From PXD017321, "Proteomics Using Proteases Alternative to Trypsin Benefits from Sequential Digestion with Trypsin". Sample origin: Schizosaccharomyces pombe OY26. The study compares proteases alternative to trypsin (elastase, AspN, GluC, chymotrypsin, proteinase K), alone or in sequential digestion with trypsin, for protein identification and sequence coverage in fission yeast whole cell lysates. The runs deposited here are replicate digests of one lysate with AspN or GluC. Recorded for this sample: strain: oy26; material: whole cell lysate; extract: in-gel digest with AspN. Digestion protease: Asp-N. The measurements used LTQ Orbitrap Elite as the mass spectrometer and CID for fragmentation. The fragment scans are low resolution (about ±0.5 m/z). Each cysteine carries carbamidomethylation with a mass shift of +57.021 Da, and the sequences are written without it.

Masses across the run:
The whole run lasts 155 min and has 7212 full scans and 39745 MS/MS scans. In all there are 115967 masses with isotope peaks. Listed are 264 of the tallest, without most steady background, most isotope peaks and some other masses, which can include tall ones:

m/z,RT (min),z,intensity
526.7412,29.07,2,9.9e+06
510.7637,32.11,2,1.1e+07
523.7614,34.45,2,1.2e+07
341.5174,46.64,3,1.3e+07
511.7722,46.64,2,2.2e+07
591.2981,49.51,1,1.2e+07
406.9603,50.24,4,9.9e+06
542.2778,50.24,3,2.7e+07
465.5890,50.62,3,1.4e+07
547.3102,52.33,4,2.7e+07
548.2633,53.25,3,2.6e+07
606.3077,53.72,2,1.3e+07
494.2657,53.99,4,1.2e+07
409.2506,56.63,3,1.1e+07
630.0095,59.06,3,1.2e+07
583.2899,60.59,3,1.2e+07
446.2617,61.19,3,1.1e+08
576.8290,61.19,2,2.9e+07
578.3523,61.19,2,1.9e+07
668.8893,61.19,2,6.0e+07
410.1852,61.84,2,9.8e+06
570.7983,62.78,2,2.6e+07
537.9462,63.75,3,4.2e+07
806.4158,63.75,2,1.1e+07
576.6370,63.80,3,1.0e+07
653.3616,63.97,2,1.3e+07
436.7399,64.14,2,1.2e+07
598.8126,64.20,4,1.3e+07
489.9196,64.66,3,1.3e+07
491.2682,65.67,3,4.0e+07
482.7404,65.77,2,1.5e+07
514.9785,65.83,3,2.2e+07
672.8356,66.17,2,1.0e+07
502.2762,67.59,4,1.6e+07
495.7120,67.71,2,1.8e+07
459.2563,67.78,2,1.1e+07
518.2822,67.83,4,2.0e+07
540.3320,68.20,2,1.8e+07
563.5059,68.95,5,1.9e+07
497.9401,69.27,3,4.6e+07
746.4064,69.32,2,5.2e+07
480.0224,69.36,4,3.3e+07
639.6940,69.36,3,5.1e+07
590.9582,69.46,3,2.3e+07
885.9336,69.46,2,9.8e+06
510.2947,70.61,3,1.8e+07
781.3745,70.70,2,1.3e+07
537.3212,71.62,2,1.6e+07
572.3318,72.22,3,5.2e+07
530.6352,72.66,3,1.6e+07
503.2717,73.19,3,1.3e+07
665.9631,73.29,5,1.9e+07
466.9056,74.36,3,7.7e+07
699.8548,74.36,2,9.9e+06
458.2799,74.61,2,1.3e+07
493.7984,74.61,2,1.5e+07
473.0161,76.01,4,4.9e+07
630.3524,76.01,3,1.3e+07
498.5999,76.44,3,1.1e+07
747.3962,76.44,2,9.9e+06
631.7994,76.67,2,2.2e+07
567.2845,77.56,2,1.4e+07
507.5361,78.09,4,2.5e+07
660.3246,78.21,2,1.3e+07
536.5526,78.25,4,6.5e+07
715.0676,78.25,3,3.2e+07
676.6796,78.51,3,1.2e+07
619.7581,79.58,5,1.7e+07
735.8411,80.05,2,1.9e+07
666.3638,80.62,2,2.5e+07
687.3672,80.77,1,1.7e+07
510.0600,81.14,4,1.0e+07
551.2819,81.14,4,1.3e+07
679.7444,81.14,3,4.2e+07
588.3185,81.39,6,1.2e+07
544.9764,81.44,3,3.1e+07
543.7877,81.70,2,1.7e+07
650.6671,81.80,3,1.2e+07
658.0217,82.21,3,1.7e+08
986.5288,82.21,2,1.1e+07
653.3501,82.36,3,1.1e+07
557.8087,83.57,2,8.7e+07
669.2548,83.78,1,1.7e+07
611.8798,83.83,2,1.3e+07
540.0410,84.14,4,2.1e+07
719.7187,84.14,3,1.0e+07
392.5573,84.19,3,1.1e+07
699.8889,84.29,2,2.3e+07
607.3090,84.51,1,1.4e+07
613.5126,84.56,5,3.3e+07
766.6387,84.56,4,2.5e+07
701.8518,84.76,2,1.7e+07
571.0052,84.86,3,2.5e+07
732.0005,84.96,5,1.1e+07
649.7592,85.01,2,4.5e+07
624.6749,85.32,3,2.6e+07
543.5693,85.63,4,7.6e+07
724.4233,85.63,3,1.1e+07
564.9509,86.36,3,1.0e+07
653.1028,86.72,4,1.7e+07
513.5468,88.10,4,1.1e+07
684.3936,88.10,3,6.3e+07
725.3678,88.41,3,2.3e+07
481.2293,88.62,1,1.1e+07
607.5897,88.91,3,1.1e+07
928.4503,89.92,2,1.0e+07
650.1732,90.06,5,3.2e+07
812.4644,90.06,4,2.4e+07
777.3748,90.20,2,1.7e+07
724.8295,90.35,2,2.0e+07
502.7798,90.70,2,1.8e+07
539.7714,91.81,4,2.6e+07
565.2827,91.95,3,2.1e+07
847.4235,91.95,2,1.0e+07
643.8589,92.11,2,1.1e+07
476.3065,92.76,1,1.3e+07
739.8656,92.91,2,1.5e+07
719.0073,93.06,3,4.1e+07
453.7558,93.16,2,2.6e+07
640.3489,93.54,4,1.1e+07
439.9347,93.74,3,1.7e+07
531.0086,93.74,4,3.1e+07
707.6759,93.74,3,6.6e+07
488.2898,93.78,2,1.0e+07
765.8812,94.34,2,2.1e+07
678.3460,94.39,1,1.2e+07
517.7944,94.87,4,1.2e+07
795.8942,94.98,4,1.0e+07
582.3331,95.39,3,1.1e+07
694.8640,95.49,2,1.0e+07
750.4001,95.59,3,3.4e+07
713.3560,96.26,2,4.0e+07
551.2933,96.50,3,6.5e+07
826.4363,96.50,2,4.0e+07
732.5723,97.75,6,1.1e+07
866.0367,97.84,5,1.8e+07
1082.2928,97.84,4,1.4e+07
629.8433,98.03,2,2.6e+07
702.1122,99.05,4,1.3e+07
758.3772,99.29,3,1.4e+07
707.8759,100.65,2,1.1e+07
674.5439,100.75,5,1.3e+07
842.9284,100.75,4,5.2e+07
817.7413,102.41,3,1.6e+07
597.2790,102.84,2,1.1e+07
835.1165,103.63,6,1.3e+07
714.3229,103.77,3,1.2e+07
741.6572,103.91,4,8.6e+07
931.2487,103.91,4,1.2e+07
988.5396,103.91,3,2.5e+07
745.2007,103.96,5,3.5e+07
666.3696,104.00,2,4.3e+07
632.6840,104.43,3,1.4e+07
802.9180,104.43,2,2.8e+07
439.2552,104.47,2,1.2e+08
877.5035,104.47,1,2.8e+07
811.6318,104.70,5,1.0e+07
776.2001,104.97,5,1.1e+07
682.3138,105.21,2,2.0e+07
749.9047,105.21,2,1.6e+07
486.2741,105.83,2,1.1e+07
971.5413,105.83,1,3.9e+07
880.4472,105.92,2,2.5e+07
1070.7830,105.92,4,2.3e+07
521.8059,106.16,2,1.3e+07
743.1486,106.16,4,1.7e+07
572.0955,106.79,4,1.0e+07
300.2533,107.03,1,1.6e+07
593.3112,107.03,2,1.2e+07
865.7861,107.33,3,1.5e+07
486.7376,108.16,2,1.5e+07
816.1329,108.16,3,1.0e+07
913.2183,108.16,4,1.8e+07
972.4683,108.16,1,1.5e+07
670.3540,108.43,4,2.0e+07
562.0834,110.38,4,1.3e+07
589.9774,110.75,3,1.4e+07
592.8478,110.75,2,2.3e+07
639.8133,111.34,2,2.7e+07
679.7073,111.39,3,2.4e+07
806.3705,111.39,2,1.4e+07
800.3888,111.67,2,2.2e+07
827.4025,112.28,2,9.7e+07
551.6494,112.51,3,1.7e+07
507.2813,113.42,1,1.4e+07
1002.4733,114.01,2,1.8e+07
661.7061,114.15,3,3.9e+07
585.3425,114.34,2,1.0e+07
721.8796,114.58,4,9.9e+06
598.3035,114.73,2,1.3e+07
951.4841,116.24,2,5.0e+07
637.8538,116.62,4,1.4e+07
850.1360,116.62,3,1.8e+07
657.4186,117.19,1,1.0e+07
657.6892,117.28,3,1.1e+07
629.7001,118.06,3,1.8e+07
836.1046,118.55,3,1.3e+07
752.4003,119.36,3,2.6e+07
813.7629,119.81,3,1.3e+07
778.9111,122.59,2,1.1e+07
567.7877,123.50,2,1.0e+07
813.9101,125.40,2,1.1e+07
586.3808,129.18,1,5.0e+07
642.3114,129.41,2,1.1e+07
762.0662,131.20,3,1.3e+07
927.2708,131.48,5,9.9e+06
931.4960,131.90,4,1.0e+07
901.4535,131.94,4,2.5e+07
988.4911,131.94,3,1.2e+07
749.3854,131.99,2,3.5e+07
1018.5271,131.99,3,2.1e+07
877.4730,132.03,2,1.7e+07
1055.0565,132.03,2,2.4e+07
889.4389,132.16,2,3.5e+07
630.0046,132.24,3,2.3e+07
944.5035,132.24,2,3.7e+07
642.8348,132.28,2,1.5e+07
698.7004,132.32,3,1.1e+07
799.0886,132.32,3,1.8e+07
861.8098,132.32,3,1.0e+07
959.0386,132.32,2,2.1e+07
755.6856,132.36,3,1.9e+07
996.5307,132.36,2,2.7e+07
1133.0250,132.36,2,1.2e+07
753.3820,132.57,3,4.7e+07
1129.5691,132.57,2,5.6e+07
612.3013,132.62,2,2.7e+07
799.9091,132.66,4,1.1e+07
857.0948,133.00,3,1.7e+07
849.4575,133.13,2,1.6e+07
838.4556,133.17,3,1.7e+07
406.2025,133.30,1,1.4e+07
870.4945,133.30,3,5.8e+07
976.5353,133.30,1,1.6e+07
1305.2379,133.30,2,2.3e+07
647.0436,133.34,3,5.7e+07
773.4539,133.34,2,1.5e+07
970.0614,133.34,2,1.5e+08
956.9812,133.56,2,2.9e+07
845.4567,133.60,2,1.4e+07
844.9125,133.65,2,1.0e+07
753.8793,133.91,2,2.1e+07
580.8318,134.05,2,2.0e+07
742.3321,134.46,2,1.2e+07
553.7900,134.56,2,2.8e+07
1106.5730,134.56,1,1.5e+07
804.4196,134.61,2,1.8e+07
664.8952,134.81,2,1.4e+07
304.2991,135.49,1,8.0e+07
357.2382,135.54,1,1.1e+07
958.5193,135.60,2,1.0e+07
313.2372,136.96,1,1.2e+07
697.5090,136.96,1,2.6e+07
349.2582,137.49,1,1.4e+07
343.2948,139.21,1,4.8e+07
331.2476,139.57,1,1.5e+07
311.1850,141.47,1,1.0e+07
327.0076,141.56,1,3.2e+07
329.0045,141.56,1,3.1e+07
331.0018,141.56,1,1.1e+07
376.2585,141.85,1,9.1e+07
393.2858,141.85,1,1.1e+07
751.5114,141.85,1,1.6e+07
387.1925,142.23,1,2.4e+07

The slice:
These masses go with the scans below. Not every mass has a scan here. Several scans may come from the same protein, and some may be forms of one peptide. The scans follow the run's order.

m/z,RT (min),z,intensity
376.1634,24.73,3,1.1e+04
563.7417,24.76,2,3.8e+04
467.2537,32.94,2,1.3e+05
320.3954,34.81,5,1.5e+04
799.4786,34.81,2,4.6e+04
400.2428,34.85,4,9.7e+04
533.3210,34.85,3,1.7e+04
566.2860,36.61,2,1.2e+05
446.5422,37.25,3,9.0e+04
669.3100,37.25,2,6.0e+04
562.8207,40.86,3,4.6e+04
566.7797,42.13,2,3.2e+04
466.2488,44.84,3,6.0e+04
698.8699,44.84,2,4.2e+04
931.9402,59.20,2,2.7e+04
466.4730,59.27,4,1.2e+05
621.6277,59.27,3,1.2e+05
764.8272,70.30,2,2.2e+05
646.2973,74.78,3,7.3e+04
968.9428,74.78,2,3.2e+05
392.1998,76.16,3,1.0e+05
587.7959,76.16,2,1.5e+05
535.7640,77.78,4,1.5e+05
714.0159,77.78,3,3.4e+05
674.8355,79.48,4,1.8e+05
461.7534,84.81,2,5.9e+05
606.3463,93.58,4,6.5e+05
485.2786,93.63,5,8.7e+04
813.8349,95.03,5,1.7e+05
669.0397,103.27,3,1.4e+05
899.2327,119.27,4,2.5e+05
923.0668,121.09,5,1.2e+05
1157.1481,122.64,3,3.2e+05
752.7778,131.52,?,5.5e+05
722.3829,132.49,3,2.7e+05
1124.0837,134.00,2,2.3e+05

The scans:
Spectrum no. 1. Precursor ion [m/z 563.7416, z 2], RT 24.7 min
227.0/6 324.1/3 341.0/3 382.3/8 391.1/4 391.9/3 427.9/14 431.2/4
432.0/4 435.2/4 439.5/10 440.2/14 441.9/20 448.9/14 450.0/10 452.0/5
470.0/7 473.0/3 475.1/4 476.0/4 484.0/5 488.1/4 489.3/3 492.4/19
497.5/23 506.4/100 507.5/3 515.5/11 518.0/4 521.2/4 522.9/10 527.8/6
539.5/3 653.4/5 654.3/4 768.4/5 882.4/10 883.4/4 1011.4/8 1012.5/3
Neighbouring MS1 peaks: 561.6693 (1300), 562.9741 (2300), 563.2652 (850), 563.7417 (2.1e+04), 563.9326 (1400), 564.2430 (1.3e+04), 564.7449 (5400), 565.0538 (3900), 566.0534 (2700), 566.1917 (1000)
Fragment ions:
382.3: y3+
768.4: y7+
448.9: y8++
473.0: b4+
882.4: b8+
441.9: b8++
341.0: b3-H2O+
506.4: y9++ or b9++
883.4: b8+ isotope
Candidate peptides:
* DDQNSKGHEP (99%)
Source protein: Uncharacterized zinc transporter P8A3.03 (SPAP8A3.03, Q9UT11)

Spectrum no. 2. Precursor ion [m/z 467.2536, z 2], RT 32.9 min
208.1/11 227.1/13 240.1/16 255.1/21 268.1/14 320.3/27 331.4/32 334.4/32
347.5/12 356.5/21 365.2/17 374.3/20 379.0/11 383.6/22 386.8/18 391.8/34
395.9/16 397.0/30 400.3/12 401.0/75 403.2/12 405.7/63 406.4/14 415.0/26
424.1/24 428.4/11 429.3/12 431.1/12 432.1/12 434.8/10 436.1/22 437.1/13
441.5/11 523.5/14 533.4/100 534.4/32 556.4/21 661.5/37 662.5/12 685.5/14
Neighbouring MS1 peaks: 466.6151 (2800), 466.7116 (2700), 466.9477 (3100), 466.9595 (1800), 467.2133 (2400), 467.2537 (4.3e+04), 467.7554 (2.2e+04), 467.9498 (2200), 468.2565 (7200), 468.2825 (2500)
Fragment ions:
533.4: y5+
661.5: y6+
331.4: y6++
395.9: y7++
401.0: b3+
255.1: b2-H2O+
534.4: y5+ isotope
662.5: y6+ isotope
Candidate peptides:
* (+42.01)-TEKARTVS (99%)
Source protein: 26S proteasome regulatory subunit rpn7 (rpn7, Q10335)

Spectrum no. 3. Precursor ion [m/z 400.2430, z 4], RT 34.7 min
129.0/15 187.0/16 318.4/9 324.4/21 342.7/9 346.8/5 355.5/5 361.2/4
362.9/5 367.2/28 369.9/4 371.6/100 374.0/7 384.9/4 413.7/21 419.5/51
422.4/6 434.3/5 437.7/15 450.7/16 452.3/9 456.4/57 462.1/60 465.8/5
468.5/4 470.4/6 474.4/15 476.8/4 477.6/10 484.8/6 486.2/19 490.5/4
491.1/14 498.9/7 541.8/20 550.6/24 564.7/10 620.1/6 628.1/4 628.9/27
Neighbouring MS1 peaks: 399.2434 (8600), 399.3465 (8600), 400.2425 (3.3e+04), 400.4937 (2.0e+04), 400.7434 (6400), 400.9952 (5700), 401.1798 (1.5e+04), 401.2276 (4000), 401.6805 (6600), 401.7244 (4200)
Fragment ions:
486.2: y8++
324.4: y8+++
550.6: y9++
419.5: y11+++
462.1: y12+++
129.0: y1-H2O+
187.0: a2+
477.6: b9++ or y8-NH3++
Candidate peptides:
* DVKGVEGLRKRNVK (90%)
Source protein: Uncharacterized zinc transporter P8A3.03 (SPAP8A3.03, Q9UT11)

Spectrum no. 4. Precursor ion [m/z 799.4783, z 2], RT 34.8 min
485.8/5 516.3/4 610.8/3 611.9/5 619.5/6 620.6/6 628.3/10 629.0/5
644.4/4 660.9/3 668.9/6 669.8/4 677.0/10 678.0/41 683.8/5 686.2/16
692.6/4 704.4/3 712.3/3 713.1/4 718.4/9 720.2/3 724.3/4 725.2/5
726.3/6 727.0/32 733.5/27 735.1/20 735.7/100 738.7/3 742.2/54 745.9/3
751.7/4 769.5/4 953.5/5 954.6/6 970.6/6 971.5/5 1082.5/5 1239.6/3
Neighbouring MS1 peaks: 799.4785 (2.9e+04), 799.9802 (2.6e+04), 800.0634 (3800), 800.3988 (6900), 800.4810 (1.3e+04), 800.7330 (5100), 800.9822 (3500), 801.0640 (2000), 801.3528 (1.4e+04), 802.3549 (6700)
Fragment ions:
516.3: y4+
644.4: y5+
970.6: y8+
485.8: y8++
692.6: y12++
742.2: y13++
628.3: b6+
954.6: b9+
677.0: b12++
953.5: y8-NH3+
971.5: y8+ isotope
Candidate peptides:
* DVKGVEGLRKRNVK (99%)
Source protein: Uncharacterized zinc transporter P8A3.03 (SPAP8A3.03, Q9UT11)

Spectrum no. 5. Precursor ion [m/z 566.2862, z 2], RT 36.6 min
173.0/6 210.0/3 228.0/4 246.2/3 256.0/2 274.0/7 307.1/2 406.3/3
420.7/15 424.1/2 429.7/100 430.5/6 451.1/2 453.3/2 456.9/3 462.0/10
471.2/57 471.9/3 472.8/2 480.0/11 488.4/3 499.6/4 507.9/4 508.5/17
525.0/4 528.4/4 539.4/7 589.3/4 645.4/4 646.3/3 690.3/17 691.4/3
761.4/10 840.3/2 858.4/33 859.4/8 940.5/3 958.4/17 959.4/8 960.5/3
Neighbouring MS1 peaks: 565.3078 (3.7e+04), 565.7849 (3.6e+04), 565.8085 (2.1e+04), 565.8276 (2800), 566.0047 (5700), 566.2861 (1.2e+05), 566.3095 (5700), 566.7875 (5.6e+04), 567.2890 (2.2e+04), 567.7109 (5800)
Fragment ions:
589.3: y6+
690.3: y7+
761.4: y8+
858.4: y9+
429.7: y9++
480.0: y10++
508.5: y11++
173.0: b2+
274.0: b3+
420.7: y9-H2O++
256.0: b3-H2O+
424.1: b5-H2O+
246.2: a3+
471.2: y5-NH3+ or y10-H2O++
691.4: y7+ isotope
859.4: y9+ isotope
Candidate peptides:
* DGTPATTAQAAK (99%)
Source protein: Cytochrome c1, heme protein, mitochondrial (cyt1, O59680)

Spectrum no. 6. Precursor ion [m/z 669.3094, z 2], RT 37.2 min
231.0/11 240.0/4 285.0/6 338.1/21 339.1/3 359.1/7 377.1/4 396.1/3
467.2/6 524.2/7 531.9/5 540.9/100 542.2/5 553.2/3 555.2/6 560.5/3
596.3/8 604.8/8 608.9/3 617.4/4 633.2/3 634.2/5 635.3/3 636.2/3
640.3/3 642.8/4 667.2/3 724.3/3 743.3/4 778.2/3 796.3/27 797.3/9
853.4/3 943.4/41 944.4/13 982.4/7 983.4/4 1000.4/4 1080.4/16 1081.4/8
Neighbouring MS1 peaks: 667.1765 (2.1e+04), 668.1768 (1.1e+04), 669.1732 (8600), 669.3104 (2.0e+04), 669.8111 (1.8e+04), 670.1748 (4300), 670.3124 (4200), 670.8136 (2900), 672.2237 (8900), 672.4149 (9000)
Fragment ions:
338.1: y2+
467.2: y3+
596.3: y4+
667.2: y5+
796.3: y6+
943.4: y7+
1080.4: y8+
540.9: y8++
604.8: y9++
542.2: b4+
1000.4: b8+
778.2: y6-H2O+
240.0: b2-H2O+
377.1: b3-H2O+
524.2: b4-H2O+
724.3: b6-H2O+
853.4: b7-H2O+
982.4: b8-H2O+
797.3: y6+ isotope
944.4: y7+ isotope
1081.4: y8+ isotope
Candidate peptides:
* EKHFEAEEYR (99%)
Source protein: Uncharacterized zinc transporter P8A3.03 (SPAP8A3.03, Q9UT11)

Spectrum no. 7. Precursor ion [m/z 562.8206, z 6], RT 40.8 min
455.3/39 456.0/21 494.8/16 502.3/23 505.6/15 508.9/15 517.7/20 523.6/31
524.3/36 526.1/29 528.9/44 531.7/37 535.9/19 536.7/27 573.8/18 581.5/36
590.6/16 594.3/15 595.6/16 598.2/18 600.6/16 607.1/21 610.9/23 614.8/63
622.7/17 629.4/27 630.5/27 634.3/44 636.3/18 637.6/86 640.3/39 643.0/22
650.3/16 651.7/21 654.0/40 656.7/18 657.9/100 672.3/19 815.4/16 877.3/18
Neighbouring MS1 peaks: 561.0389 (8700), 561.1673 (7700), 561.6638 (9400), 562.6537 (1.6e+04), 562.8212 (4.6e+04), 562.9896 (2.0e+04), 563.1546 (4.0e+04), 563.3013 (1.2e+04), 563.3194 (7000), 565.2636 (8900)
Fragment ions: no ion series assigned
Candidate peptides: not identified

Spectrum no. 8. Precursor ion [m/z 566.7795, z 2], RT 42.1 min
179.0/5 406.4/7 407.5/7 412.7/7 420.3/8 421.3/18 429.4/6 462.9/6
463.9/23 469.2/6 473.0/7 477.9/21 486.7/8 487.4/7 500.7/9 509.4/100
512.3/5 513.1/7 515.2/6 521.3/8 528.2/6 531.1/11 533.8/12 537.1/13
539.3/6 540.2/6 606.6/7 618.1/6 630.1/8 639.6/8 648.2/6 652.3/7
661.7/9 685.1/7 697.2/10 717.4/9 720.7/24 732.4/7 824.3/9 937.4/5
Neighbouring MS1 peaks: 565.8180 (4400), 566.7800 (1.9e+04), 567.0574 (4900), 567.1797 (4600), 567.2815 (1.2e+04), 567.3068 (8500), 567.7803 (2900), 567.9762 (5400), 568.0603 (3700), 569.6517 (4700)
Fragment ions:
179.0: y1+
420.3: y3+
732.4: y6+
509.4: y8++
421.3: b7++
477.9: b8++
539.3: b4-H2O+
824.3: b7-NH3+
937.4: b8-NH3+
Candidate peptides:
* DRERGVQLC (95%)
Source protein: 26S proteasome regulatory subunit rpn7 (rpn7, Q10335)

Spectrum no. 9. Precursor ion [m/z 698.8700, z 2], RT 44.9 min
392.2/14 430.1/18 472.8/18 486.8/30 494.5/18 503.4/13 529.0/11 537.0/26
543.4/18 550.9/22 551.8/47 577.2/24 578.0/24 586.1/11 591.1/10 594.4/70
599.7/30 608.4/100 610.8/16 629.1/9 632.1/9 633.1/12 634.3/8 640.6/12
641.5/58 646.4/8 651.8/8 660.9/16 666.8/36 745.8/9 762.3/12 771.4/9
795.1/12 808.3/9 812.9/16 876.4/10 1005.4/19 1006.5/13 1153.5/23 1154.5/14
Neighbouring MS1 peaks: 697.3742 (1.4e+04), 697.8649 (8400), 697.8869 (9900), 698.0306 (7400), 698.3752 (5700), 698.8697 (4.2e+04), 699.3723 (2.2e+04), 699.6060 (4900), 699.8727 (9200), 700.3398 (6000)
Fragment ions:
392.2: y3+
529.0: y9++
1153.5: y10+
577.2: y10++
641.5: y11++
1005.4: b9+
503.4: b9++
551.8: b10++
608.4: b11++
1006.5: b9+ isotope
1154.5: y10+ isotope
Candidate peptides:
* DKPHRLSGNPIY (99%)
Source protein: Delta(24(24(1)))-sterol reductase (sts1, P36209)

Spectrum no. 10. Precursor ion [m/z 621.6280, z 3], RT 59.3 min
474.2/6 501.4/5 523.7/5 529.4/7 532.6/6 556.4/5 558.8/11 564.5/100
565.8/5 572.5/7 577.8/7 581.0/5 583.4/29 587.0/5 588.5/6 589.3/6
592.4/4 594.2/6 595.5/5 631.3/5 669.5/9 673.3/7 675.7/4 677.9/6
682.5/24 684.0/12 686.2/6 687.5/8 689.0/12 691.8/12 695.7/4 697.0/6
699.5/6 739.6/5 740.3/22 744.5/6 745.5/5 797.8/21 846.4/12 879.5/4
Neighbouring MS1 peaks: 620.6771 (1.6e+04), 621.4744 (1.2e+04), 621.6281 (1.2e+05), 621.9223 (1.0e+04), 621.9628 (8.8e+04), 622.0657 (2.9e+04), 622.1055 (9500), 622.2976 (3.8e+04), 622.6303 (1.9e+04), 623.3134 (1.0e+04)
Fragment ions:
501.4: y5+
682.5: y12++
740.3: y13++
797.8: y14++
846.4: y15++
564.5: y15+++
583.4: y16+++
686.2: b7+
Candidate peptides:
* DGPDDEGNMFKRPGKLS (99%)
Source protein: Cytochrome c1, heme protein, mitochondrial (cyt1, O59680)

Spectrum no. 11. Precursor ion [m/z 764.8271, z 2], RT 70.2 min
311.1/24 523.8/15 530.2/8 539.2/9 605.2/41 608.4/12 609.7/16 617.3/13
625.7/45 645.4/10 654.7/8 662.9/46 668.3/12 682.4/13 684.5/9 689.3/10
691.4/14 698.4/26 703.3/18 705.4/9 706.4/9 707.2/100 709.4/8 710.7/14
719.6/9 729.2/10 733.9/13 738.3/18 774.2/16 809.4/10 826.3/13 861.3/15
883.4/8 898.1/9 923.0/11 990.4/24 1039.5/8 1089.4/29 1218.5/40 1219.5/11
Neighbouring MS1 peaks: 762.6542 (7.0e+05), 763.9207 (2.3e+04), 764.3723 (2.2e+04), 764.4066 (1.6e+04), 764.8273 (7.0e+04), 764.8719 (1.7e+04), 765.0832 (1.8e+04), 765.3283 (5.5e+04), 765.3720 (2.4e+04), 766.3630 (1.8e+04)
Fragment ions:
311.1: y2+
539.2: y4+
668.3: y5+
826.3: y7+
707.2: y12++
703.3: b6+
774.2: b7+
861.3: b8+
990.4: b9+
1089.4: b10+
1218.5: b11+
609.7: b11++
691.4: b12++
698.4: y12-H2O++
1219.5: b11+ isotope
Candidate peptides:
* DEAKQMASEVEYE (99%)
Source protein: Cytochrome c1, heme protein, mitochondrial (cyt1, O59680)

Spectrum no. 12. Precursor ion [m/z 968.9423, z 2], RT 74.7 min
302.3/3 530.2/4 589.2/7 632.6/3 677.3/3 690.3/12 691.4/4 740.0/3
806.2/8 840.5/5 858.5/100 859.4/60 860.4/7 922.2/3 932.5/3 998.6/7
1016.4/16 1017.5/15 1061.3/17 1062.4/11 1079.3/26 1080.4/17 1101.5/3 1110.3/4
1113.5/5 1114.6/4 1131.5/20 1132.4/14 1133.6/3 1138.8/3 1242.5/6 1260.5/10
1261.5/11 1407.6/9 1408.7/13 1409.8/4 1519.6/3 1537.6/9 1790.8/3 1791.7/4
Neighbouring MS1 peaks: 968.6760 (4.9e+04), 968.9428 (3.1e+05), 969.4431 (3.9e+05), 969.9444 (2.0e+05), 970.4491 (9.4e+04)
Compared with scan 5, the neutral mass is about 805.31 Da heavier. Shared peaks include scan 5's y6+, y7+ and y9+. Shifted by that mass: scan 5's b3+ to 1079.3 (b10+ here).
Fragment ions:
589.2: y6+
690.3: y7+
858.5: y9+
1016.4: y11+
1131.5: y12+
1260.5: y13+
1407.6: y14+
530.2: b5+
677.3: b6+
806.2: b7+
1079.3: b10+
1790.8: b18+
1113.5: y12-H2O+
1242.5: y13-H2O+
1519.6: y15-NH3+
1061.3: b10-H2O+
691.4: y7+ isotope
859.4: y9+ isotope
1062.4: b10-H2O+ isotope
1080.4: b10+ isotope
1114.6: y12-H2O+ isotope
1132.4: y12+ isotope
1791.7: b18+ isotope
Candidate peptides:
* DDAVEFEDGTPATTAQAAK (99%)
Source protein: Cytochrome c1, heme protein, mitochondrial (cyt1, O59680)

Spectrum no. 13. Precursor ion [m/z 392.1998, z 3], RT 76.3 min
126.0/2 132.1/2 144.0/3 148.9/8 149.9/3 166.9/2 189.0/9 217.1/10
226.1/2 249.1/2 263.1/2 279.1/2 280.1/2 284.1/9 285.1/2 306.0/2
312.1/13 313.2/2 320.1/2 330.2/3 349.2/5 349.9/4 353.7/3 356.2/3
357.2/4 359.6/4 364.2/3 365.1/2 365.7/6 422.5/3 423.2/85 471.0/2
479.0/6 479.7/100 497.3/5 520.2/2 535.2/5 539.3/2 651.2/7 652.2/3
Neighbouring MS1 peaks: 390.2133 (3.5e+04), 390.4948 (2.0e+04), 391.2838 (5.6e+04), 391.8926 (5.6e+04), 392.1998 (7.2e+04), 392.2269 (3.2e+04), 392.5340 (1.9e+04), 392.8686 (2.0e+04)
Fragment ions:
349.9: y6++
423.2: y7++
479.7: y8++
217.1: b2+
330.2: b3+
312.1: b3-H2O+
189.0: a2+
Candidate peptides:
* DTLFSAIRDH (90%)
Source protein: 26S proteasome regulatory subunit rpn7 (rpn7, Q10335)

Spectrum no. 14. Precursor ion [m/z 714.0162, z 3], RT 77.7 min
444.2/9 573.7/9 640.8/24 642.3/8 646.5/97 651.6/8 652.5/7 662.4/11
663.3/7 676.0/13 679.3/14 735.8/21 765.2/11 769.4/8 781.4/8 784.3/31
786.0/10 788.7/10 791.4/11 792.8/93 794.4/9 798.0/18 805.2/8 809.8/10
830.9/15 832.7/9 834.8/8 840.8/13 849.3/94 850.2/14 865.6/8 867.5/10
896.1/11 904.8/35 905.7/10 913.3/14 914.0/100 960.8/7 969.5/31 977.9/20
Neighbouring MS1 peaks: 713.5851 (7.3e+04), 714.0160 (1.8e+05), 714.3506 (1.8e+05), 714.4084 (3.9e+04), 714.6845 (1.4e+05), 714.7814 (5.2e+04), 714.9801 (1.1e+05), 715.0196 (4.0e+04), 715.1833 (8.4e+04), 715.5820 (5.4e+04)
Fragment ions:
662.4: y6+
791.4: y7+
642.3: y11++
735.8: y13++
792.8: y14++
849.3: y15++
977.9: y17++
444.2: b4+
840.8: b15++
896.1: b16-H2O++
904.8: b16++ or y8+
Candidate peptides:
* DAQELNGEHEILEAMKNKA (99%)
Source protein: 26S proteasome regulatory subunit rpn7 (rpn7, Q10335)

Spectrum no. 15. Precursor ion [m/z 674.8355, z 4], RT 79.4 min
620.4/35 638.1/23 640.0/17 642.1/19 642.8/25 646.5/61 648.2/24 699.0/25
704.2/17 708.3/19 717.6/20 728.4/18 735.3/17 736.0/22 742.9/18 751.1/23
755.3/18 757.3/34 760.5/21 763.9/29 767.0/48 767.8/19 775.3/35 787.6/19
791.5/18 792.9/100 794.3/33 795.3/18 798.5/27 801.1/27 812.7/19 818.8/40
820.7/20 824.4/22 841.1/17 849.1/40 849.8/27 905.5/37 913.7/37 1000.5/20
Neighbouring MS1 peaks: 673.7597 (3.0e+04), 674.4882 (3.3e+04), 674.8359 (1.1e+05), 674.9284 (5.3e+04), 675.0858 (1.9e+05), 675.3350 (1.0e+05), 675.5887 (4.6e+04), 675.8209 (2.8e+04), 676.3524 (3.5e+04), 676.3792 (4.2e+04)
Against scan 14, this peptide measures about 556.29 Da heavier. Shared peaks include that scan's y7+, y13++ and y15++. Shifted by that mass: scan 14's b4+ to 1000.5 (b9+ here).
Fragment ions:
791.5: y7+
735.3: y13++
849.1: y15++
913.7: y16++
757.3: y20+++
818.8: y22+++
1000.5: b9+
Candidate peptides:
* DKAIEDAQELNGEHEILEAMKNKA (90%)
Source protein: 26S proteasome regulatory subunit rpn7 (rpn7, Q10335)

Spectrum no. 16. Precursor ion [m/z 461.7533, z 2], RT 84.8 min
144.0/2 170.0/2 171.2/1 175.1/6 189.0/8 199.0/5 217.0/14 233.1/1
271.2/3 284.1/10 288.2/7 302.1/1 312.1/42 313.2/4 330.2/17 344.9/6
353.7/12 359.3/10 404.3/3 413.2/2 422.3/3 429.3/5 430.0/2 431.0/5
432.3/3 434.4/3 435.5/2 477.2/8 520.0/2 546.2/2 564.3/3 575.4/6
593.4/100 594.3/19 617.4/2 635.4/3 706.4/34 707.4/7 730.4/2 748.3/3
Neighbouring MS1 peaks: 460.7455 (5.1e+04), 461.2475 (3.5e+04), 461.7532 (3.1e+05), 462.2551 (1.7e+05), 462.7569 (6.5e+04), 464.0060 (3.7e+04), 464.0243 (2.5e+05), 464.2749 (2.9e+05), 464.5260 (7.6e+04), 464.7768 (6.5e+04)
Against scan 13, the neutral mass is about 252.09 Da lighter. Recurring here: that scan's b2+ and b3+. Shifted by that mass, divided by the ion's charge: that scan's y8++ to 353.7 (y6++ here).
Fragment ions:
175.1: y1+
288.2: y2+
359.3: y3+
593.4: y5+
706.4: y6+
353.7: y6++
404.3: y7++
217.0: b2+
330.2: b3+
477.2: b4+
564.3: b5+
635.4: b6+
748.3: b7+
271.2: y2-NH3+
429.3: y4-NH3+
575.4: y5-H2O+
199.0: b2-H2O+
312.1: b3-H2O+
546.2: b5-H2O+
617.4: b6-H2O+
730.4: b7-H2O+
189.0: a2+
302.1: a3+
594.3: y5+ isotope
707.4: y6+ isotope
Candidate peptides:
* DTLFSAIR (99%)
Source protein: 26S proteasome regulatory subunit rpn7 (rpn7, Q10335)

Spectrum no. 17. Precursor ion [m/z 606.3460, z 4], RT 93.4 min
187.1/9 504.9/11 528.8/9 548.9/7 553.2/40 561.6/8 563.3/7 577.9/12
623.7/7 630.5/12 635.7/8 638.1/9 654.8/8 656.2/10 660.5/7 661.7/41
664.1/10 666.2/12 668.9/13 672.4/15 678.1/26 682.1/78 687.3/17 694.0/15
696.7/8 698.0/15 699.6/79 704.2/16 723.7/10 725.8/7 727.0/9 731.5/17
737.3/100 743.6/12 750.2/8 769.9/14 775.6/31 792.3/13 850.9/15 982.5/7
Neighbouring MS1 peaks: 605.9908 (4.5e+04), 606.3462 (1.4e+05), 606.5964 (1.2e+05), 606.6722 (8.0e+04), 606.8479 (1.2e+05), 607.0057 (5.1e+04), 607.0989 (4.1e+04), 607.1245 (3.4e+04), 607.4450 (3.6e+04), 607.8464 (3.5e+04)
Fragment ions:
504.9: y9++
623.7: y16+++
661.7: y17+++
672.4: b11++
660.5: y6-NH3+
982.5: y17-H2O++
187.1: a2+
Candidate peptides:
* DVLLNKLQKYQATVMRGAFKV (90%)
Source protein: 26S proteasome regulatory subunit rpn7 (rpn7, Q10335)

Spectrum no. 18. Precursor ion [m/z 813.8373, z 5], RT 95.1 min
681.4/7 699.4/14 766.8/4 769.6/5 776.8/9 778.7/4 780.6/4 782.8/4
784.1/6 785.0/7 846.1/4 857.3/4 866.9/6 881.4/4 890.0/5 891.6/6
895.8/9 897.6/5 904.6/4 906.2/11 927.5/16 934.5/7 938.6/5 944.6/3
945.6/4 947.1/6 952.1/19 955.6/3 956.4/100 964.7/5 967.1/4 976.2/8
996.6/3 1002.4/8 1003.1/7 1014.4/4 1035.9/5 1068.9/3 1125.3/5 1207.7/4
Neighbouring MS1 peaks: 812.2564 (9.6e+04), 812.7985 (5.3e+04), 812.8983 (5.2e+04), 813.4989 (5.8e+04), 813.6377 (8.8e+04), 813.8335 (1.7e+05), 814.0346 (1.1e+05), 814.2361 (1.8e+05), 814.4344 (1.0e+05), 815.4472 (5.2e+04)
Fragment ions: no ion series assigned
Candidate peptides: none found

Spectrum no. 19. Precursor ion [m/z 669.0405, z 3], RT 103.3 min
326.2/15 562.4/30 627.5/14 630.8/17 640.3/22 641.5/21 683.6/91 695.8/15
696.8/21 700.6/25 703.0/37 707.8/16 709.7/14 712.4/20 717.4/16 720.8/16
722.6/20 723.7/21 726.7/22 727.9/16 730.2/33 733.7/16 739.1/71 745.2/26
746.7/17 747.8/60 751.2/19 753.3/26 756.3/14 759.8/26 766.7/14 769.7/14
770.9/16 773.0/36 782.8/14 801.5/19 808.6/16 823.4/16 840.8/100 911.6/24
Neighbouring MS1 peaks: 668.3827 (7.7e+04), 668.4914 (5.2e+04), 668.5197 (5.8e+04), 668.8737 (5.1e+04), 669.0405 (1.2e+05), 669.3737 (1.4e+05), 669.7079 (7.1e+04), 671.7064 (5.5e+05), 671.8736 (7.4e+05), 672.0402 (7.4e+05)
Fragment ions:
700.6: y7+
911.6: y9+
683.6: y13++
747.8: y14++
840.8: y15++
326.2: b3+
640.3: b5+
Candidate peptides:
* DPIWQPILMPNGKVLRAG (90%)
Source protein: Glutathione hydrolase proenzyme 2 (ggt2, O14194)

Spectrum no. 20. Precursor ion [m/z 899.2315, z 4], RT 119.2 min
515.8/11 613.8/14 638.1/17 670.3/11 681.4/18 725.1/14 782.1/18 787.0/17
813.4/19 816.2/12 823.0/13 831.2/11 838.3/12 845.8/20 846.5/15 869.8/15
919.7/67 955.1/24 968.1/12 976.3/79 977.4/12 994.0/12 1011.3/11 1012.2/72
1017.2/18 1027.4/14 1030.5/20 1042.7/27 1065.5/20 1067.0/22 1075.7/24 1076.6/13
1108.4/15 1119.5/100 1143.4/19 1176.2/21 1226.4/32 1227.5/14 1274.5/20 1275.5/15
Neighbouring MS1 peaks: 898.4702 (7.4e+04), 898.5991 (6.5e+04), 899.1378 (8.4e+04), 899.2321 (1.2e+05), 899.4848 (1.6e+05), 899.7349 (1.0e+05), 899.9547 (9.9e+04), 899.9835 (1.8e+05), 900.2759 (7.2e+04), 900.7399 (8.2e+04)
Fragment ions:
1274.5: y11+
681.4: y12++
725.1: y13++
845.8: y15++
919.7: y16++
976.3: y17++
1075.7: y19++
1119.5: y20++
1226.4: y22++
1143.4: b10+
787.0: b14++
1017.2: b18++
515.8: b9++ or y9++
1030.5: y9+ or b9+
1275.5: y11+ isotope
Candidate peptides:
* (+42.01)-TEKARTVSDLTISQAIFELSSPFLENKSQKAL (90%)
Source protein: 26S proteasome regulatory subunit rpn7 (rpn7, Q10335)

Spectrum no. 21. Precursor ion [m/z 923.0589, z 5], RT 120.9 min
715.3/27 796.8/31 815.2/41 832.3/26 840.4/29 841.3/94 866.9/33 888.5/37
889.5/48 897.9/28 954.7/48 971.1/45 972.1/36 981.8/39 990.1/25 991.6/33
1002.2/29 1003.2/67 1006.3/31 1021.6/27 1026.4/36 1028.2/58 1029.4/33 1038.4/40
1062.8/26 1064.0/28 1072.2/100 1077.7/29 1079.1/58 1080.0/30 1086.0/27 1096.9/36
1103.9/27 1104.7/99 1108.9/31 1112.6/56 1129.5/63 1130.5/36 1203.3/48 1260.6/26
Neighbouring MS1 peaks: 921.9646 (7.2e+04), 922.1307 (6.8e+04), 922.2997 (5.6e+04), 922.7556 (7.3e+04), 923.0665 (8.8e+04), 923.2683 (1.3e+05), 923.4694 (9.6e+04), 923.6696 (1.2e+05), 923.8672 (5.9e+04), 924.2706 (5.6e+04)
Fragment ions:
1203.3: y20++
1260.6: y21++
1077.7: b9+
990.1: b18++
1103.9: b20++
Candidate peptides:
* DLAPLYKYLSENPKTSASIDFDSN(+0.98)FLNSMIKKNEEKLAEF (30%)
* DLAPLYKYLSENPKTSASIDFDSNFLNSMIKKN(+0.98)EEKLAEF (25%)
* DLAPLYKYLSENPKTSASIDFDSNFLN(+0.98)SMIKKNEEKLAEF (25%)
Source protein: 26S proteasome regulatory subunit rpn7 (rpn7, Q10335), if the peptide is right

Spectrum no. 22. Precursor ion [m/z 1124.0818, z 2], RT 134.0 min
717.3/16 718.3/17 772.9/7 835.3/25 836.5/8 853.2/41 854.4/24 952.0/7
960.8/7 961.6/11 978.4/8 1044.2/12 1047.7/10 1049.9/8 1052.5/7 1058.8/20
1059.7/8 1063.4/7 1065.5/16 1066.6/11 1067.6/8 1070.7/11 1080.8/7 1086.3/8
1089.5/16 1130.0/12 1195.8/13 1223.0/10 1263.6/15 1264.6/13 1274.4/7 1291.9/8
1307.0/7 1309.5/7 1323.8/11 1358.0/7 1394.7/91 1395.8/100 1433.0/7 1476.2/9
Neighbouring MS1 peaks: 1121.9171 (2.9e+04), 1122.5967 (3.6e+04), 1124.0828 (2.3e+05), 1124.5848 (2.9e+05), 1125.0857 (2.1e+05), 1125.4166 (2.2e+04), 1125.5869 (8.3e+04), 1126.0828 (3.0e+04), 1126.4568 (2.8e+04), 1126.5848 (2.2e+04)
Fragment ions:
1052.5: y10+
1394.7: y14+
853.2: b7+
835.3: b7-H2O+
1274.4: b12-H2O+
836.5: b7-H2O+ isotope
Candidate peptides:
* DVYTCTLPTSGPALIEGLNIL (60%)
* EAIGICTCFKTLNQLHTKL (5%)
Source protein: Glutathione hydrolase proenzyme 2 (ggt2, O14194), if the peptide is right

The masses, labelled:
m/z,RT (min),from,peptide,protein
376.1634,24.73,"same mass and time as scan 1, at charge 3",DDQNSKGHEP,SPAP8A3.03
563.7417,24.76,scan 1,DDQNSKGHEP,SPAP8A3.03
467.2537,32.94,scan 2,(+42.01)-TEKARTVS,rpn7
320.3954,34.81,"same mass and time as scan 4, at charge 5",DVKGVEGLRKRNVK,SPAP8A3.03
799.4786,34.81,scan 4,DVKGVEGLRKRNVK,SPAP8A3.03
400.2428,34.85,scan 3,DVKGVEGLRKRNVK,SPAP8A3.03
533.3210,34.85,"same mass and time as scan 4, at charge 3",DVKGVEGLRKRNVK,SPAP8A3.03
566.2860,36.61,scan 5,DGTPATTAQAAK,cyt1
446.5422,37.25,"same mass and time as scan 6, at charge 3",EKHFEAEEYR,SPAP8A3.03
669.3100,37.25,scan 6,EKHFEAEEYR,SPAP8A3.03
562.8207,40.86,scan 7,unlabelled,-
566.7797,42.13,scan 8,DRERGVQLC,rpn7
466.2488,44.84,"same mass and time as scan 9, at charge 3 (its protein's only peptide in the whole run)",DKPHRLSGNPIY,sts1 (rests on one peptide)
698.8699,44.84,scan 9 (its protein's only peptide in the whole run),DKPHRLSGNPIY,sts1 (rests on one peptide)
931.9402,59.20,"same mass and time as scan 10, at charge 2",DGPDDEGNMFKRPGKLS,cyt1
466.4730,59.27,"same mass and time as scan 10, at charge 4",DGPDDEGNMFKRPGKLS,cyt1
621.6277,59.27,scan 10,DGPDDEGNMFKRPGKLS,cyt1
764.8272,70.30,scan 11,DEAKQMASEVEYE,cyt1
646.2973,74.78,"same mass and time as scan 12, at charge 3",DDAVEFEDGTPATTAQAAK,cyt1
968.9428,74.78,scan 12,DDAVEFEDGTPATTAQAAK,cyt1
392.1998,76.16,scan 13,DTLFSAIRDH,rpn7
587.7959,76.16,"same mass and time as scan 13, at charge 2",DTLFSAIRDH,rpn7
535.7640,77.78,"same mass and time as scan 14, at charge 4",DAQELNGEHEILEAMKNKA,rpn7
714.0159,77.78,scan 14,DAQELNGEHEILEAMKNKA,rpn7
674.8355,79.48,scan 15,DKAIEDAQELNGEHEILEAMKNKA,rpn7
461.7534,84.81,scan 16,DTLFSAIR,rpn7
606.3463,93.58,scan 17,DVLLNKLQKYQATVMRGAFKV,rpn7
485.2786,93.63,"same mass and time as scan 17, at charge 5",DVLLNKLQKYQATVMRGAFKV,rpn7
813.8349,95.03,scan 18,unlabelled,-
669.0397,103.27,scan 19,DPIWQPILMPNGKVLRAG,ggt2
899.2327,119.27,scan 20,(+42.01)-TEKARTVSDLTISQAIFELSSPFLENKSQKAL,rpn7
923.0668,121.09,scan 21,DLAPLYKYLSENPKTSASIDFDSN(+0.98)FLNSMIKKNEEKLAEF (only a guess),"rpn7, if the peptide is right"
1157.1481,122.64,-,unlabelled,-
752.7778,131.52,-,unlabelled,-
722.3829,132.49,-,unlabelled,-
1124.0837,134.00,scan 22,DVYTCTLPTSGPALIEGLNIL (uncertain),"ggt2, if the peptide is right"

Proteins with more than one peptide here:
- Scans 1, 3, 4 and 6: 3 peptides of Uncharacterized zinc transporter P8A3.03 (SPAP8A3.03, Q9UT11). These scans cover residues 24-33 and 254-277 of its 453 residues.
- Scans 2, 8, 13, 14, 15, 16, 17 and 20: 8 peptides of 26S proteasome regulatory subunit rpn7 (rpn7, Q10335). These scans cover residues 2-43, 84-107, 115-123 and 377-397 of its 397 residues. Scan 21 may belong here too.
- Scans 5, 10, 11 and 12: 4 peptides of Cytochrome c1, heme protein, mitochondrial (cyt1, O59680). These scans cover residues 124-153 and 231-249 of its 307 residues.